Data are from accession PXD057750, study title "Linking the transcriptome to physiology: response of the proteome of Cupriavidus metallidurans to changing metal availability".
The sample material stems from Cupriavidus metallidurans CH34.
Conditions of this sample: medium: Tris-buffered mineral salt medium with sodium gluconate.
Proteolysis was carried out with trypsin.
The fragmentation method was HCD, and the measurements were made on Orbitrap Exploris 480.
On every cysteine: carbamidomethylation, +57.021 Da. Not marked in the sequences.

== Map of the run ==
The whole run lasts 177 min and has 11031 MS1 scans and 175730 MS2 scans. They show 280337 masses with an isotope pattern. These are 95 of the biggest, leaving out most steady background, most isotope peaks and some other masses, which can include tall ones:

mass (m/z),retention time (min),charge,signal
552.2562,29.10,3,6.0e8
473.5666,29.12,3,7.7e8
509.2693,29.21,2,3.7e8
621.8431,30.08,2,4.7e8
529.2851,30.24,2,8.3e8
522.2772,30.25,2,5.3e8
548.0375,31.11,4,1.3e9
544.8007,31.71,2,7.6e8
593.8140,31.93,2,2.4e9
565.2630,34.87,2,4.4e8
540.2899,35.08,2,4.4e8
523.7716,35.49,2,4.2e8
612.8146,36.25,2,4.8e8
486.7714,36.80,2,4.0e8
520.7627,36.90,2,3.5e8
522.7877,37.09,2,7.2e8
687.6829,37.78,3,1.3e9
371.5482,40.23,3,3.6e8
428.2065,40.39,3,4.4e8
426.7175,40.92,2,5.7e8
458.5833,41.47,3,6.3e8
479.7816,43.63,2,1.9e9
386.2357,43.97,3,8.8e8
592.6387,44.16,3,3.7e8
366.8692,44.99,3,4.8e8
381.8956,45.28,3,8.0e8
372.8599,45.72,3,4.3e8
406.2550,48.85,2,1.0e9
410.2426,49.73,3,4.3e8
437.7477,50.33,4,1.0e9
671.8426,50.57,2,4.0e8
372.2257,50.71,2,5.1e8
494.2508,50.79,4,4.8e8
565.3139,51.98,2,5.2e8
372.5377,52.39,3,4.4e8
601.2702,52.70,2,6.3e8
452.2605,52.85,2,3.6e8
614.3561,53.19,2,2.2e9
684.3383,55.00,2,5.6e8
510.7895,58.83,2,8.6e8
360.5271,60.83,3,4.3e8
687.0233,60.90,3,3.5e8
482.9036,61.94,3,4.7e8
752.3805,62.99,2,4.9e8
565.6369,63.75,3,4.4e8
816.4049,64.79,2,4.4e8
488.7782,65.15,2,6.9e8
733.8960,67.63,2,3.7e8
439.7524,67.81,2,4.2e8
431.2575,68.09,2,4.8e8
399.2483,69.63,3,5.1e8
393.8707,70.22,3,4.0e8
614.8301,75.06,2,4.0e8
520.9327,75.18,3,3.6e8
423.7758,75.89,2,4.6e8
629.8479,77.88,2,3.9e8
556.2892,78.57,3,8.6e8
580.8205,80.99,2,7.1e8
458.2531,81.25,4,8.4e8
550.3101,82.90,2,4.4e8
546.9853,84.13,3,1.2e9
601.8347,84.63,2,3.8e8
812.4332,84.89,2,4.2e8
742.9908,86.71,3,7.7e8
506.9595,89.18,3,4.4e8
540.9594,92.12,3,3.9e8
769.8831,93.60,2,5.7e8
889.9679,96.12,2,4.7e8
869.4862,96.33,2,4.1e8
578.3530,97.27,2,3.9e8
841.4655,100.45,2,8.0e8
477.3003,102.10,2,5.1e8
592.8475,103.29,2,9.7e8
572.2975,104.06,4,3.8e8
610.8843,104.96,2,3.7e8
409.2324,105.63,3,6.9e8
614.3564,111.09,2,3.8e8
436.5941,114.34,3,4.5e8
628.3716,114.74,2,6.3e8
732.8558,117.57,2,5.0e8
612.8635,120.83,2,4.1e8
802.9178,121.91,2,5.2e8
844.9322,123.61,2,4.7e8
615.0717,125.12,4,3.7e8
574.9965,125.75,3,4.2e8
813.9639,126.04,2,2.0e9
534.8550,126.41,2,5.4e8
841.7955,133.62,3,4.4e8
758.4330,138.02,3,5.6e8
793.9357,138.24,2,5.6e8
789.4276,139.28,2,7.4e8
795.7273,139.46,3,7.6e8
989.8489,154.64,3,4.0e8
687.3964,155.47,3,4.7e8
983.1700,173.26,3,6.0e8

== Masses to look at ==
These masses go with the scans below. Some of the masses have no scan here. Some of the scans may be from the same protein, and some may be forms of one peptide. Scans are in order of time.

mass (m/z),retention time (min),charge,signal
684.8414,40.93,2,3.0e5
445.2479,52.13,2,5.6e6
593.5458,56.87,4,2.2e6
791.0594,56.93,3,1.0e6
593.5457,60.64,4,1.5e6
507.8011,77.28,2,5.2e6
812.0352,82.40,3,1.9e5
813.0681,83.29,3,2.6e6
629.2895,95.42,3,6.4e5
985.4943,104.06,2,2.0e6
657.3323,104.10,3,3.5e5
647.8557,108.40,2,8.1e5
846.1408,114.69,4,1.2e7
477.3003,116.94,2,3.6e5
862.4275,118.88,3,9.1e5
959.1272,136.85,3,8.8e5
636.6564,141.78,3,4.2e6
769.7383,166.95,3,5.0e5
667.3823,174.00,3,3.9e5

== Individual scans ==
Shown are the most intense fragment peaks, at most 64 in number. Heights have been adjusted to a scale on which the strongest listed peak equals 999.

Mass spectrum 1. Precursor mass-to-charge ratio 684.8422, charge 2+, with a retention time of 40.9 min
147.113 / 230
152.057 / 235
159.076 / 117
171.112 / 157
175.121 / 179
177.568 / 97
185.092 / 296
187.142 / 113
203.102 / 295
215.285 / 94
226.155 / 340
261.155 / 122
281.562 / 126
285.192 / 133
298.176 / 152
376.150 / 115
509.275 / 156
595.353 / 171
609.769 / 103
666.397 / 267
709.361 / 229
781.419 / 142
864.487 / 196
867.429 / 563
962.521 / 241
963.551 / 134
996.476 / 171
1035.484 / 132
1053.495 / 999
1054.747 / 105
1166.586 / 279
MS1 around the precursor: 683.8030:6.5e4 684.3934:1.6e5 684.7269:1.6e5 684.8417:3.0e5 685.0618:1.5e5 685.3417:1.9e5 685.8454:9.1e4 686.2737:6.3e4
Ions assigned:
1053.495 → y10
867.429 → y8
185.092 → b2-H2O
203.102 → b2
1166.586 → y11
709.361 → y6
175.121 → y1
996.476 → y9
171.112 → int IG
298.176 → b3-H2O
1035.484 → y10-H2O
159.076 → int SA
Top hit: TTIGESAGTQTFR, probability 99%

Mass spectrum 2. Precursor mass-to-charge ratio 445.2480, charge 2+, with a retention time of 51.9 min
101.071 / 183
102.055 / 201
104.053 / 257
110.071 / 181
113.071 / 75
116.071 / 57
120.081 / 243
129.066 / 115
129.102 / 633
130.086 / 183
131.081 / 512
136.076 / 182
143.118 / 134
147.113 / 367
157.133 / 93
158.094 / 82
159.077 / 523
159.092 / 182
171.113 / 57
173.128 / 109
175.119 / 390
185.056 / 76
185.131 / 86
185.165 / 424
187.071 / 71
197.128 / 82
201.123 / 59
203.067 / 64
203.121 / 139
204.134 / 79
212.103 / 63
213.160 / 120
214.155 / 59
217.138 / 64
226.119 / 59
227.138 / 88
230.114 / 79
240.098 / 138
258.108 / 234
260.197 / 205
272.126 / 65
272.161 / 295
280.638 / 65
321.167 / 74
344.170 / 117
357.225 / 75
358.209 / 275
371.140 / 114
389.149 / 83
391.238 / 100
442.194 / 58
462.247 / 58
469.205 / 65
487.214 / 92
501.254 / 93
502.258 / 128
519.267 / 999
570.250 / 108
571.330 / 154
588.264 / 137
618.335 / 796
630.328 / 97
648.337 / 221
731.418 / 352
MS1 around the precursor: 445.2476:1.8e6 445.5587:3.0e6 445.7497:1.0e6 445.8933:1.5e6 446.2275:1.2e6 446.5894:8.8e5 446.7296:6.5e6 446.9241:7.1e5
Ions assigned:
519.267 → y4
618.335 → y5
159.077 → b2
131.081 → a2
175.119 → y1
731.418 → y6
272.161 → b3
159.092 → imm(W)
344.170 → y2-NH3
501.254 → y4-H2O
158.094 → y1-NH3
462.247 → y3
Top hit: SALVGTWR, probability 99%

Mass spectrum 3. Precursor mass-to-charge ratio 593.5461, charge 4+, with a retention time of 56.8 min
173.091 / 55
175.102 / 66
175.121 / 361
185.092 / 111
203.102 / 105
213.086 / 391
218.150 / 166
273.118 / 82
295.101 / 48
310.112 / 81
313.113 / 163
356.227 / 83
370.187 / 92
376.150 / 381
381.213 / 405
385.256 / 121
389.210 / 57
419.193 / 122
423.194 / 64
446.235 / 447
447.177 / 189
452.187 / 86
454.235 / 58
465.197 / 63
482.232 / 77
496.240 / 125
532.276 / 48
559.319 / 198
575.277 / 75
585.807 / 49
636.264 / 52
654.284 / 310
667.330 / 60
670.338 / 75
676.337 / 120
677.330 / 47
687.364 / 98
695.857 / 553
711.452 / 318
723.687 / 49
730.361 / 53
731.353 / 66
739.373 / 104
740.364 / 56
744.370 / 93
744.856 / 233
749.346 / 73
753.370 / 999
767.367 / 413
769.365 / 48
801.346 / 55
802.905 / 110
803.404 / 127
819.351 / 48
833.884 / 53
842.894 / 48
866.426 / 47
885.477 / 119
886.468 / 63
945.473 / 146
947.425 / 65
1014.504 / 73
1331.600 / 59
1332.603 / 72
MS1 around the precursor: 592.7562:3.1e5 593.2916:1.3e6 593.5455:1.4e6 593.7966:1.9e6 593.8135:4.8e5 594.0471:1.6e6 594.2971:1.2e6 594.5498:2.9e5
Ions assigned:
753.370 → y13 2+
695.857 → y12 2+
446.235 → y4
767.367 → b8
175.121 → y1
654.284 → b7
744.856 → y13-NH3 2+
559.319 → y5
945.473 → y17 2+
803.404 → y14 2+ 13C
496.240 → b14 3+
676.337 → y18 3+
885.477 → y8
185.092 → b2-H2O
802.905 → y14 2+
203.102 → b2
739.373 → a8
744.370 → y13-H2O 2+
273.118 → y2-NH3
310.112 → int HGD
482.232 → b5
1014.504 → y9
749.346 → b8-H2O
389.210 → y3
173.091 → int TA
833.884 → b16-H2O 2+
636.264 → b7-H2O
585.807 → y10 2+
723.687 → y20 3+
842.894 → b16 2+
866.426 → b9
Top hit: TTAAHGDLVN(deam)GYREPTQLGVDR, probability 99%

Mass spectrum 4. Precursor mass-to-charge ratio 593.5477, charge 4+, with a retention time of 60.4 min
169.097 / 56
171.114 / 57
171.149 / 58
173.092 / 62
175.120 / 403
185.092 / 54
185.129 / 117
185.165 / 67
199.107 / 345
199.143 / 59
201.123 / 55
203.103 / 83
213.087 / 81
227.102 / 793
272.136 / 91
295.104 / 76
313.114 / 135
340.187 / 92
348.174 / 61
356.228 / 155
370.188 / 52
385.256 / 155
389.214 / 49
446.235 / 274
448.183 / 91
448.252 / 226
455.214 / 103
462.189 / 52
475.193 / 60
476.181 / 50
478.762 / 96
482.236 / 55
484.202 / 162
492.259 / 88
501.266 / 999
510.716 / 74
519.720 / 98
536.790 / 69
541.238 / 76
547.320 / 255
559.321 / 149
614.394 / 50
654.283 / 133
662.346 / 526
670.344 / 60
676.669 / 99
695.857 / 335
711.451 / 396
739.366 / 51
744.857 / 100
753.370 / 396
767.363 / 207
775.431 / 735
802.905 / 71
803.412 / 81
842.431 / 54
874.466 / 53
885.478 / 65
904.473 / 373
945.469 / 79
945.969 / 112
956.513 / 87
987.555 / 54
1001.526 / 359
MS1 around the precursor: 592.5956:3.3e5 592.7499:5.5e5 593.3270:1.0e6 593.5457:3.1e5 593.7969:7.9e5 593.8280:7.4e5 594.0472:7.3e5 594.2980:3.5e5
The same precursor as scan 3, but 4 min later. Shared peaks include scan 3's y3, y4, y5, y8, y12 2+, y13 2+, y14 2+ and y17 2+.
Ions assigned:
175.120 → y1
753.370 → y13 2+
695.857 → y12 2+
446.235 → y4
767.363 → b8
559.321 → y5
654.283 → b7
945.969 → y17 2+ 13C
744.857 → y13-NH3 2+
272.136 → y2-H2O
203.103 → b2
803.412 → y14 2+ 13C
945.469 → y17 2+
802.905 → y14 2+
885.478 → y8
670.344 → y6-NH3
482.236 → b5
185.092 → b2-H2O
389.214 → y3
Top hit: TTAAHGDLVN(deam)GYREPTQLGVDR, probability 99%

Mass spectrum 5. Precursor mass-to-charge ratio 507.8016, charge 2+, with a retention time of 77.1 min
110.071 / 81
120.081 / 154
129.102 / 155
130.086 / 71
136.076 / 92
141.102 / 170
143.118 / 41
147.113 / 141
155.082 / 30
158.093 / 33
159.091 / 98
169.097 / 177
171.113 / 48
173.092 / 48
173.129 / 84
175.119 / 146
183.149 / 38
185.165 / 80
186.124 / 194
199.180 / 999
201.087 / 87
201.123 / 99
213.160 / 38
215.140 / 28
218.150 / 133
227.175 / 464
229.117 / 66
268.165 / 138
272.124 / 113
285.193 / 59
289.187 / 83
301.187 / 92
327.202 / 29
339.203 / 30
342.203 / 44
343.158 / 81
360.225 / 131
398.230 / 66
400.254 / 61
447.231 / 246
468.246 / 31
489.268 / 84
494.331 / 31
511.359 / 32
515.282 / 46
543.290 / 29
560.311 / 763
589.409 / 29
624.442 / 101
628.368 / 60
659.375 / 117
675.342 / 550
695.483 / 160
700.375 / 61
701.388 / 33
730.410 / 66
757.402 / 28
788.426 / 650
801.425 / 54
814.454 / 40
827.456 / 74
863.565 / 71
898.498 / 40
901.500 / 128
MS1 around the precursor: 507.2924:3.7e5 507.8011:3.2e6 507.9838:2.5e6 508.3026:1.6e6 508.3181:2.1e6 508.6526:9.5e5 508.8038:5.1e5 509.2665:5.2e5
Ions assigned:
199.180 → a2
560.311 → y5
788.426 → y7
675.342 → y6
227.175 → b2
447.231 → y4
175.119 → y1
201.123 → int ID-CO
229.117 → int ID
171.113 → int IG
342.203 → int LID
143.118 → int IG-CO
158.093 → y1-NH3
543.290 → y5-NH3
Top hit: LLIDIGNTR, probability 99%

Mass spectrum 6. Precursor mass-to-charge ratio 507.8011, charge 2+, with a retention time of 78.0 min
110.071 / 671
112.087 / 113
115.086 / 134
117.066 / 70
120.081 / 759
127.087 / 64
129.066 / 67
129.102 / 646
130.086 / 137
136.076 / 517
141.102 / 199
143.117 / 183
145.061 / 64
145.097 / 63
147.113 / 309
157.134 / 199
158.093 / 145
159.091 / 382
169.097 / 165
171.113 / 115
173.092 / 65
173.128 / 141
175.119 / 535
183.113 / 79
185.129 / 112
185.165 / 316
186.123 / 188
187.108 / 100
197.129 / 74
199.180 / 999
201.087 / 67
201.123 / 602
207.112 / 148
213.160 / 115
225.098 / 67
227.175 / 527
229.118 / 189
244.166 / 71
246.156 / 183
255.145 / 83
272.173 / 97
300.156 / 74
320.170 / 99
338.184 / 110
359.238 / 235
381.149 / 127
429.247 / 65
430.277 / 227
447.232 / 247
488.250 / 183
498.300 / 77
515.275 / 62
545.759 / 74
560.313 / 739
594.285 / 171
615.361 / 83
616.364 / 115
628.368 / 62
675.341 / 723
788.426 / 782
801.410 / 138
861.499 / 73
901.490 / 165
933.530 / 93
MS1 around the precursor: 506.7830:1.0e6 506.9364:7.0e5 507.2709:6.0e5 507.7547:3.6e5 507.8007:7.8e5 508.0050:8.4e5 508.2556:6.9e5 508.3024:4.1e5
Same precursor as scan 5. Shared peaks include that scan's b2, y1, y4, y5, y6 and y7.
Ions assigned:
199.180 → a2
788.426 → y7
560.313 → y5
675.341 → y6
175.119 → y1
227.175 → b2
447.232 → y4
158.093 → y1-NH3
112.087 → imm(R-NH3)
Top hit: LLIDIGNTR, probability 99%

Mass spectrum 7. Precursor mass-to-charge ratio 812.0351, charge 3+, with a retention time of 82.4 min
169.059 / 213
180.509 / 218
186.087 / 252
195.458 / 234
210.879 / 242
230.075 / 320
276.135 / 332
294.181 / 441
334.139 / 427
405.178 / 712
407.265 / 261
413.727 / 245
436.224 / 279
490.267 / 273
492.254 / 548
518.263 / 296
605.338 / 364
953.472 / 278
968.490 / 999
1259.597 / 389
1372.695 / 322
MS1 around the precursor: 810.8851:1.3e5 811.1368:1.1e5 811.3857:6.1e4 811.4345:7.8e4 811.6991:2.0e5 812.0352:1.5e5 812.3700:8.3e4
Ions assigned:
968.490 → y8
492.254 → y4
605.338 → y5
1372.695 → y12
230.075 → int N(deam)N
436.224 → y7 2+
186.087 → b2
169.059 → b2-NH3
Top hit: GQN(deam)NVQGSCDIGSFPHELPGYR selected as M+1, probability 40% / GQNN(deam)VQGSCDIGSFPHELPGYR selected as M+1, probability 40% / GQNNVQ(deam)GSCDIGSFPHELPGYR selected as M+1, probability 10%

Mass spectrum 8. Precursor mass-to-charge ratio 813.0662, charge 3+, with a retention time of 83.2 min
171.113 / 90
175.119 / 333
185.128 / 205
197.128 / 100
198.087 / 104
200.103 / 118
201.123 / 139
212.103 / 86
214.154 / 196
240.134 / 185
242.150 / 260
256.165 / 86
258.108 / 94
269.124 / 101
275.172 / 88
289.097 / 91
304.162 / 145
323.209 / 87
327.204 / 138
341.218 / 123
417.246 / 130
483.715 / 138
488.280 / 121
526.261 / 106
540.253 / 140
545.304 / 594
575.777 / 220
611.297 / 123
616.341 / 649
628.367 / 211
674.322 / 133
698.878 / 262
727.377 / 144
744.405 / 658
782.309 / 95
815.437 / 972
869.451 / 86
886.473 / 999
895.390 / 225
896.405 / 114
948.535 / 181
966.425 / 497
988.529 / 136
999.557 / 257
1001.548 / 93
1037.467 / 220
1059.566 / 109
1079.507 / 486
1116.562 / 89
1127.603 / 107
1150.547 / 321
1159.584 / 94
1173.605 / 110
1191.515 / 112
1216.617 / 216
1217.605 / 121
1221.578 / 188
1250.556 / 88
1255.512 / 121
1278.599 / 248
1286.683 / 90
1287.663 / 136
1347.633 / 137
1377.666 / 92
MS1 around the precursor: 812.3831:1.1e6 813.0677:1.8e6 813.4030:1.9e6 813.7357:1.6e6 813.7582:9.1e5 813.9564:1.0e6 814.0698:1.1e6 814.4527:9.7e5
Ions assigned:
886.473 → y9
815.437 → y8
744.405 → y7
616.341 → y6
545.304 → y5
966.425 → b10
1079.507 → b11
175.119 → y1
1150.547 → b12
242.150 → b3
999.557 → y10
1278.599 → b14
895.390 → b9
575.777 → b12 2+
1216.617 → y12
185.128 → b2
214.154 → a3
1221.578 → b13
304.162 → y2
727.377 → y7-NH3
540.253 → b11 2+
327.204 → int AIAA
483.715 → b10 2+
1287.663 → y13
417.246 → y3
611.297 → b13 2+
488.280 → y4
200.103 → int AQ
1159.584 → y11
289.097 → int AGC
171.113 → int LG
256.165 → int AIA
869.451 → y9-NH3
Top hit: ALGADNTHDAIAAGCLAAQAGAIER, probability 99%

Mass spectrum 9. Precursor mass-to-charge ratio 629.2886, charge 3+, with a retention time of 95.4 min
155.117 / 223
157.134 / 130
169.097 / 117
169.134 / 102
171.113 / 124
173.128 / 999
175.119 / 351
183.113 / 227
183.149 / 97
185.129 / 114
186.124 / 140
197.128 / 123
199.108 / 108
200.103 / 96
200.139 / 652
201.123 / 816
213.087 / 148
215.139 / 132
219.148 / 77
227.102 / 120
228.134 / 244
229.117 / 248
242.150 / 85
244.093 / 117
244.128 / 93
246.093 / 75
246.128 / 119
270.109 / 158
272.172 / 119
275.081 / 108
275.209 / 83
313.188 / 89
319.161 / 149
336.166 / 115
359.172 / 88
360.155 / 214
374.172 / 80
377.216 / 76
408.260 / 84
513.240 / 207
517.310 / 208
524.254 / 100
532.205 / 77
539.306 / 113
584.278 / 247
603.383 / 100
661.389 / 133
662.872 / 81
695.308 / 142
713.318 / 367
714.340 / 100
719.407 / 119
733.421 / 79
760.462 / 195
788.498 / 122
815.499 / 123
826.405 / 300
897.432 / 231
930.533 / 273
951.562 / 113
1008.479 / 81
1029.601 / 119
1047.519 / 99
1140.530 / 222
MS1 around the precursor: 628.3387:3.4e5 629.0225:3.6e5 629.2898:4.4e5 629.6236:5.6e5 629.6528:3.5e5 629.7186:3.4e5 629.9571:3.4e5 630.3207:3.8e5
Ions assigned:
200.139 → a2
713.318 → y7
826.405 → y8
584.278 → y6
228.134 → b2
897.432 → y9
1140.530 → y11
513.240 → y5
319.161 → y3
695.308 → y7-H2O
244.128 → y2-H2O
313.188 → int QAI
359.172 → b3
1008.479 → y10-NH3
Top hit: NLMNCLDQAIEAGHGDK, probability 99%

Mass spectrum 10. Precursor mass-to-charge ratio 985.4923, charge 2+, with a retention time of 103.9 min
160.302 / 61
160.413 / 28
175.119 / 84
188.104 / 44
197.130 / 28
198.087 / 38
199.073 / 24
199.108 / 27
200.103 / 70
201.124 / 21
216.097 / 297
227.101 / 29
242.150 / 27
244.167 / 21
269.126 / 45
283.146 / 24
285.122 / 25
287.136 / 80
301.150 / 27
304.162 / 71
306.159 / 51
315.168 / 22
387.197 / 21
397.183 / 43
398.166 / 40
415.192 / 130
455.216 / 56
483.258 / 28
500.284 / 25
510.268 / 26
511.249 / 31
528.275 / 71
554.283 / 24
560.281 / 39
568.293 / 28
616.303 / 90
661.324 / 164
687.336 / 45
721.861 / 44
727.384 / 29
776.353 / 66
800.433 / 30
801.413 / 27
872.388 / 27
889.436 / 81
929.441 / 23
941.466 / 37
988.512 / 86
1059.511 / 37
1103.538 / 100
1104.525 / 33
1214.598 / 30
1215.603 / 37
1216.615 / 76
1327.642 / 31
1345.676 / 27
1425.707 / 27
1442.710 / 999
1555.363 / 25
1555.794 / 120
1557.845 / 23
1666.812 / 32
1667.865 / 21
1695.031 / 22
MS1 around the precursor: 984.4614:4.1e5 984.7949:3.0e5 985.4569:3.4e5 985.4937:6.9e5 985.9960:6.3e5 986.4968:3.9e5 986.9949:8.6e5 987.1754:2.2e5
Ions assigned:
1442.710 → y14
216.097 → b2
661.324 → y7
415.192 → b4
1555.794 → y15
1103.538 → y11
988.512 → y10
175.119 → y1
889.436 → y9
287.136 → b3
1216.615 → y12
304.162 → y2
528.275 → b5
200.103 → int AQ
776.353 → y8
455.216 → int PELD
269.126 → b3-H2O
721.861 → y14 2+
188.104 → a2
397.183 → b4-H2O
398.166 → b4-NH3
560.281 → y6
198.087 → b2-H2O
1666.812 → b17
511.249 → b5-NH3
1327.642 → y13-H2O
227.101 → int PE
301.150 → int TAQ
1345.676 → y13
1425.707 → y14-NH3
242.150 → int QL
199.108 → int PE-CO
510.268 → b5-H2O
500.284 → a5
199.073 → b2-NH3
554.283 → int PELDV
387.197 → a4
Top hit: NTAQLPELDVLDTGAGAER, probability 99%

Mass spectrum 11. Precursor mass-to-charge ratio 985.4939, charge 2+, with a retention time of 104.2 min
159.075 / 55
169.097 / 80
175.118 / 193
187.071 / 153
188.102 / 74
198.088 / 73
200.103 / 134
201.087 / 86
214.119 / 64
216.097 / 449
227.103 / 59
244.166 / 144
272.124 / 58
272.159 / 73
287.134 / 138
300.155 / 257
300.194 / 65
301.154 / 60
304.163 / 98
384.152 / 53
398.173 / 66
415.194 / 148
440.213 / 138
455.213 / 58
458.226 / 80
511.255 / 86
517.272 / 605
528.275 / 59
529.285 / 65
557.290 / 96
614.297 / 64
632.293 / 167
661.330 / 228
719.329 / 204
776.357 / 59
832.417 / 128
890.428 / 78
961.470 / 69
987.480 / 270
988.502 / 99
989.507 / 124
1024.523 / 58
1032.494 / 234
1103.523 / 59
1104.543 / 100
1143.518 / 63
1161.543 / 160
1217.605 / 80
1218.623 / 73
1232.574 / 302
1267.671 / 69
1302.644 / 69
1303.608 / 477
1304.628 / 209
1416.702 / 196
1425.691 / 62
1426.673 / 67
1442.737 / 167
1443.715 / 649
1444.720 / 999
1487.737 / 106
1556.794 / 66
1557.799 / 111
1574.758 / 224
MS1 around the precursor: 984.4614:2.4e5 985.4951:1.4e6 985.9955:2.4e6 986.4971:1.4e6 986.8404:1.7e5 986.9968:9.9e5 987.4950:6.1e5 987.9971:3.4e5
The same precursor as scan 10 and at about the same time. The peaks in common include that scan's b5, y1, y2, y7, y8, y10, y11 and y14.
Ions assigned:
216.097 → b2
661.330 → y7
175.118 → y1
1442.737 → y14
415.194 → b4
287.134 → b3
200.103 → int AGA
988.502 → y10
304.163 → y2
511.255 → b5-NH3
188.102 → a2
198.088 → b2-H2O
398.173 → b4-NH3
1425.691 → y14-NH3
1103.523 → y11
776.357 → y8
528.275 → b5
455.213 → int PELD
Top hit: NTAQLPELDVLDTGAGAER, probability 98%

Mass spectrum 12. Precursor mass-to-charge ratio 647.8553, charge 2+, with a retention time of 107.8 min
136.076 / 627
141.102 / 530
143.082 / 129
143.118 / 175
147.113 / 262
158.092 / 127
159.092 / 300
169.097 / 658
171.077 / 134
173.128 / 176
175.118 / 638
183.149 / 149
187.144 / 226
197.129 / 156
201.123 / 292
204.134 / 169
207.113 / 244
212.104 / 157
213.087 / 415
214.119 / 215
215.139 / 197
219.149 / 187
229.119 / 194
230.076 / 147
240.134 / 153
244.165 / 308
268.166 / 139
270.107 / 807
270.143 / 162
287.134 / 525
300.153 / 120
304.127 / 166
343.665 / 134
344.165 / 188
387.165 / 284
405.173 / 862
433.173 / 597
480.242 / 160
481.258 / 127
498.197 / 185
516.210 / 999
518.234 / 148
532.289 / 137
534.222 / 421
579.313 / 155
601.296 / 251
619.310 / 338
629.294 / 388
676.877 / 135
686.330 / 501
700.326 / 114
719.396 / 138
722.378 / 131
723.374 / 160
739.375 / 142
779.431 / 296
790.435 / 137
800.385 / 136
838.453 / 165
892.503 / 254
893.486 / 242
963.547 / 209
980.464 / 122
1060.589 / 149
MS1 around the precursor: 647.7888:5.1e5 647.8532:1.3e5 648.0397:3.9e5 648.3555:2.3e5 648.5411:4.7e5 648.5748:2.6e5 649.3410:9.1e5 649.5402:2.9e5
Ions assigned:
136.076 → imm(Y)
779.431 → y7
147.113 → y1
892.503 → y8
207.113 → a2
963.547 → y9
204.134 → y2
480.242 → y4
579.313 → y5
1060.589 → y10
Top hit: YAPAISLVFEGK, probability 90%

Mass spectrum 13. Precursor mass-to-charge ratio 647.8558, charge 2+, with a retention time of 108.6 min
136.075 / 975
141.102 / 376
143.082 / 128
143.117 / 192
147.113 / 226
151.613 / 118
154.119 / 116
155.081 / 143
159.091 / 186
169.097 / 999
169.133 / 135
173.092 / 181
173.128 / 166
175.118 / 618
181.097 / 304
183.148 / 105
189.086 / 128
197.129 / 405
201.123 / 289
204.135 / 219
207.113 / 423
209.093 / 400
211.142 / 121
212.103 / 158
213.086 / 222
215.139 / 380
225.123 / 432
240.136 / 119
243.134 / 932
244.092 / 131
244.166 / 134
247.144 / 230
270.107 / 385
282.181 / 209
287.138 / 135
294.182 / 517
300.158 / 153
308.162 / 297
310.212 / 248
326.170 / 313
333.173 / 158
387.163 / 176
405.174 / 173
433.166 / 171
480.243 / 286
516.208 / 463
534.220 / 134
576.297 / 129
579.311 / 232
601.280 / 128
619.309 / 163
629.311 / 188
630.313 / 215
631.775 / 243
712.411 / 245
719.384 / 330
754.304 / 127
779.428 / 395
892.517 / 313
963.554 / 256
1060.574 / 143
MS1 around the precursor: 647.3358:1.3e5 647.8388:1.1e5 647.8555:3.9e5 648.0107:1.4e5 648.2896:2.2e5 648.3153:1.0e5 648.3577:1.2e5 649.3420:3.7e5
Same precursor as scan 12. Shared peaks include scan 12's y1, y2, y4, y5, y7, y8 and y9.
Ions assigned:
136.075 → imm(Y)
207.113 → a2
779.428 → y7
892.517 → y8
480.243 → y4
963.554 → y9
579.311 → y5
147.113 → y1
204.135 → y2
282.181 → int PAI
333.173 → y3
240.136 → int APA
Top hit: YAPAISLVFEGK, probability 99%

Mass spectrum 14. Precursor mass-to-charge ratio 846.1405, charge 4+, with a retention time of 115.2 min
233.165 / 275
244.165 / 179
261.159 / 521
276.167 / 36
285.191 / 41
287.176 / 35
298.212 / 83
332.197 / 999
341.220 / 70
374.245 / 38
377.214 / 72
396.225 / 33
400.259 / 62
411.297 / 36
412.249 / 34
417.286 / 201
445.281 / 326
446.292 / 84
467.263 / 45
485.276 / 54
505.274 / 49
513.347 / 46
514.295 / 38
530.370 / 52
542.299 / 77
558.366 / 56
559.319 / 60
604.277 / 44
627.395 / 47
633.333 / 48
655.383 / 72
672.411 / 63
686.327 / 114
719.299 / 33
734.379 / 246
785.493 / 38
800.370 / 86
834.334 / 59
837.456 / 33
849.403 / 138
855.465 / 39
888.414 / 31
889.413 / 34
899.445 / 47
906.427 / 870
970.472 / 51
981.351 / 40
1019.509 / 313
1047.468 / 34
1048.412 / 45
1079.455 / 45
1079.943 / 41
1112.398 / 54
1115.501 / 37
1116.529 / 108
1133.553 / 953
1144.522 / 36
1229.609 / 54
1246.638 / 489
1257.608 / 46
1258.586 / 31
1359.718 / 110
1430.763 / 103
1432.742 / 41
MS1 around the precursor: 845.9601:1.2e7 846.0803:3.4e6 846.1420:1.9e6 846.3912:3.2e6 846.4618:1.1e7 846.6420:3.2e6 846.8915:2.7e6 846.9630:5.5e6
Ions assigned: none made
Top hit: unassigned
Several fragments fit a peptide of similar m/z: AAPDGYTIGISTVSTMAVNPACNPK [z=3] - y2 244.165, y6 686.327, y7 800.370, y8 899.445, y9 970.472, b13 1246.638

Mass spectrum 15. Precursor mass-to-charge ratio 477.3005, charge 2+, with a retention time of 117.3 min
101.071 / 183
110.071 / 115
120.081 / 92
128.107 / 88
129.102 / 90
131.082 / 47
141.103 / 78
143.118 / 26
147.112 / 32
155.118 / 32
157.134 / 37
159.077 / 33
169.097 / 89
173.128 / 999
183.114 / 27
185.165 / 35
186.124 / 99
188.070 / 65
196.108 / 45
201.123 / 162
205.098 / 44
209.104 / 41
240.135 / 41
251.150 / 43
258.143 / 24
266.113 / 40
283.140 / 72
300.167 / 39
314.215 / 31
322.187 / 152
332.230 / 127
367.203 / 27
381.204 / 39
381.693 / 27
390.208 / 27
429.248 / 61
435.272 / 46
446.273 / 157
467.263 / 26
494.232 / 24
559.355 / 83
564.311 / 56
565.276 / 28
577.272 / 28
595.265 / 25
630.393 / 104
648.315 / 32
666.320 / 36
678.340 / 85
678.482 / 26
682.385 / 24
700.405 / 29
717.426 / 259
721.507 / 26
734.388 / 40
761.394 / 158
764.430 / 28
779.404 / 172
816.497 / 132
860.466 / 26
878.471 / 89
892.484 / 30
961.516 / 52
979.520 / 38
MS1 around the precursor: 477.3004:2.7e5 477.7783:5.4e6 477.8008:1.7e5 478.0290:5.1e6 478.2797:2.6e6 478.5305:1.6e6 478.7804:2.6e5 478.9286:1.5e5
Ions assigned: none made
Top hit: unidentified

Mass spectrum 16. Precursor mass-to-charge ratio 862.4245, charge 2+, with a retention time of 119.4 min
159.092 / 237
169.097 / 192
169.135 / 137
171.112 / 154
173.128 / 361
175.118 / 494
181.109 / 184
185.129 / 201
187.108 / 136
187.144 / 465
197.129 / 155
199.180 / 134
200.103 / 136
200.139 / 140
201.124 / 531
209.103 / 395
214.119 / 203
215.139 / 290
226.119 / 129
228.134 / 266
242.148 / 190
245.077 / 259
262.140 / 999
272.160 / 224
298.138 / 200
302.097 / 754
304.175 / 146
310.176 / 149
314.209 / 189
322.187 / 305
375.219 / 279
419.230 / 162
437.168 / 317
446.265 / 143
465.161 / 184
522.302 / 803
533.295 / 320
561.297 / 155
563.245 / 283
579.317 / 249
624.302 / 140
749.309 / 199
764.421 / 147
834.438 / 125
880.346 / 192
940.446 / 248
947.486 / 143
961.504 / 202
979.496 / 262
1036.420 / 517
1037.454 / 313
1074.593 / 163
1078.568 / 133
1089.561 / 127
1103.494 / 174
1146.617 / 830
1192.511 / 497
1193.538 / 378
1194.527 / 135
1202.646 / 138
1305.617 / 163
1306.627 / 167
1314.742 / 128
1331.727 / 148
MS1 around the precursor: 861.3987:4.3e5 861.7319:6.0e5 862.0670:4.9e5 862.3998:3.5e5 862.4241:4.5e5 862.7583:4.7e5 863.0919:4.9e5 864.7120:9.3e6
Ions assigned:
1036.420 → y9
1192.511 → y11
175.118 → y1
187.144 → a2
215.139 → b2
563.245 → y4
272.160 → b3
214.119 → int GVG
749.309 → y6
880.346 → y7
1306.627 → y12 13C
1305.617 → y12
419.230 → b4
197.129 → b2-H2O
Top hit: TIGFIGVGVMGEPMCR, probability 90%

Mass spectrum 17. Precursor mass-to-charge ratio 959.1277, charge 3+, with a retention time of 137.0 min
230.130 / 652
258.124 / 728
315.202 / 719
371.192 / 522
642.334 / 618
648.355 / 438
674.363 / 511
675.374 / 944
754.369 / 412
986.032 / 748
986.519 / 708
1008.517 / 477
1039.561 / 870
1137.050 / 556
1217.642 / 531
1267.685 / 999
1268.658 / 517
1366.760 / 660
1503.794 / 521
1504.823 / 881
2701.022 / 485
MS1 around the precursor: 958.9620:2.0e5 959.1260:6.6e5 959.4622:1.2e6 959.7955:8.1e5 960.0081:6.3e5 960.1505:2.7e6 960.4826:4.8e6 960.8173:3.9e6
Ions assigned:
1267.685 → y12
675.374 → y13-NH3 2+
1039.561 → y10
986.032 → y19 2+
258.124 → b2
1366.760 → y13
230.130 → a2
642.334 → y5
371.192 → int VAAE
1503.794 → y14
Top hit: WAWCDDAPVAAEHVVEGGAVLPSPWR, probability 90%

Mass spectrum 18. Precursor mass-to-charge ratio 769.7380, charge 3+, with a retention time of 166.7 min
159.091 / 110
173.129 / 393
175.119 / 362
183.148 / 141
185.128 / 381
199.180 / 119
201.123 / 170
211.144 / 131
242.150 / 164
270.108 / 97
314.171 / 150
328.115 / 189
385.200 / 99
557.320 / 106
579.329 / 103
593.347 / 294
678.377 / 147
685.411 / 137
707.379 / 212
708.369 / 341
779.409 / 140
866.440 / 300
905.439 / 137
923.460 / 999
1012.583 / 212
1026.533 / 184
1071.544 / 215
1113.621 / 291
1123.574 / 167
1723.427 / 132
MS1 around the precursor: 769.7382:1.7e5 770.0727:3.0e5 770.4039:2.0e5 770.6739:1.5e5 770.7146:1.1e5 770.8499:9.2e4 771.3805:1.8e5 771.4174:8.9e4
Ions assigned:
923.460 → y9
173.129 → int LS-CO
185.128 → int AL
175.119 → y1
708.369 → y6
866.440 → y8
593.347 → y5
1071.544 → b11
707.379 → b8-NH3
201.123 → int LS
1123.574 → y11
242.150 → b3
314.171 → int EAL
779.409 → y7
905.439 → y9-H2O
Top hit: AGLSPQGLFEALSIGSADSFALR, probability 90%

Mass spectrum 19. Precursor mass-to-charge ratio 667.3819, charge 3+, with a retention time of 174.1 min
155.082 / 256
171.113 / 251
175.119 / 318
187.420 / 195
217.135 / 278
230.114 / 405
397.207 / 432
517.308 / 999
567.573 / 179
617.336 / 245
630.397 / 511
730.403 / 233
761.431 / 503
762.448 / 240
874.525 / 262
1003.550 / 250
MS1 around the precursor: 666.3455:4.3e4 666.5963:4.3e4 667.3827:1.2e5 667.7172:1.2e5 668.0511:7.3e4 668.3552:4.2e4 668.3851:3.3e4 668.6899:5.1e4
Ions assigned:
517.308 → y5
630.397 → y6
761.431 → y7
397.207 → int PGLE
175.119 → y1
874.525 → y8
155.082 → int PG
171.113 → int GL
1003.550 → y9
617.336 → b6
730.403 → b7
Top hit: FEGGLILPGLELMLGTLAR, probability 90%

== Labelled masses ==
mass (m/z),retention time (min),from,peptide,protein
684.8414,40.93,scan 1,TTIGESAGTQTFR,fdsA
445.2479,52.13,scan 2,SALVGTWR,coaX
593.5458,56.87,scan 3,TTAAHGDLVN(deam)GYREPTQLGVDR,coaX
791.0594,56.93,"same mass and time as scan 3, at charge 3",TTAAHGDLVN(deam)GYREPTQLGVDR,coaX
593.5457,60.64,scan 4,TTAAHGDLVN(deam)GYREPTQLGVDR,coaX
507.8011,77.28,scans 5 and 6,LLIDIGNTR,coaX
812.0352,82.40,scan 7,GQN(deam)NVQGSCDIGSFPHELPGYR selected as M+1 (uncertain),fdsA
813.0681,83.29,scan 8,ALGADNTHDAIAAGCLAAQAGAIER,coaX
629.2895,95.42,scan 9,NLMNCLDQAIEAGHGDK,"6-phosphogluconate dehydrogenase, NAD-binding (Q1LEY0)"
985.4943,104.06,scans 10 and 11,NTAQLPELDVLDTGAGAER,coaX
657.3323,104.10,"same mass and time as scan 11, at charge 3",NTAQLPELDVLDTGAGAER,coaX
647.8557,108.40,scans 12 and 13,YAPAISLVFEGK,"6-phosphogluconate dehydrogenase, NAD-binding (Q1LEY0)"
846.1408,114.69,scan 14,unknown,-
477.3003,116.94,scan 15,unknown,-
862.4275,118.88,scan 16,TIGFIGVGVMGEPMCR,"6-phosphogluconate dehydrogenase, NAD-binding (Q1LEY0)"
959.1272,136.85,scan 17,WAWCDDAPVAAEHVVEGGAVLPSPWR,coaX
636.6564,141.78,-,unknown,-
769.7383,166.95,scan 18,AGLSPQGLFEALSIGSADSFALR,"6-phosphogluconate dehydrogenase, NAD-binding (Q1LEY0)"
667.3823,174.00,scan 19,FEGGLILPGLELMLGTLAR,coaX

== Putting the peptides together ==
- Scans 1 and 7: 2 peptides of NAD-dependent formate dehydrogenase alpha subunit (fdsA, Q1LQY5). These scans cover residues 388-400 and 580-601 of its 957 residues.
- Scans 2, 3, 4, 5, 6, 8, 10, 11, 17 and 19: 7 peptides of Type III pantothenate kinase (coaX, Q1LSB6). These scans cover residues 4-12, 15-40, 54-61, 103-124, 163-200 and 204-228 of its 277 residues.
- Scans 9, 12, 13, 16 and 18: 4 peptides of 6-phosphogluconate dehydrogenase, NAD-binding (Rmet_4431, Q1LEY0). These scans cover residues 6-21, 198-220 and 265-293 of its 293 residues.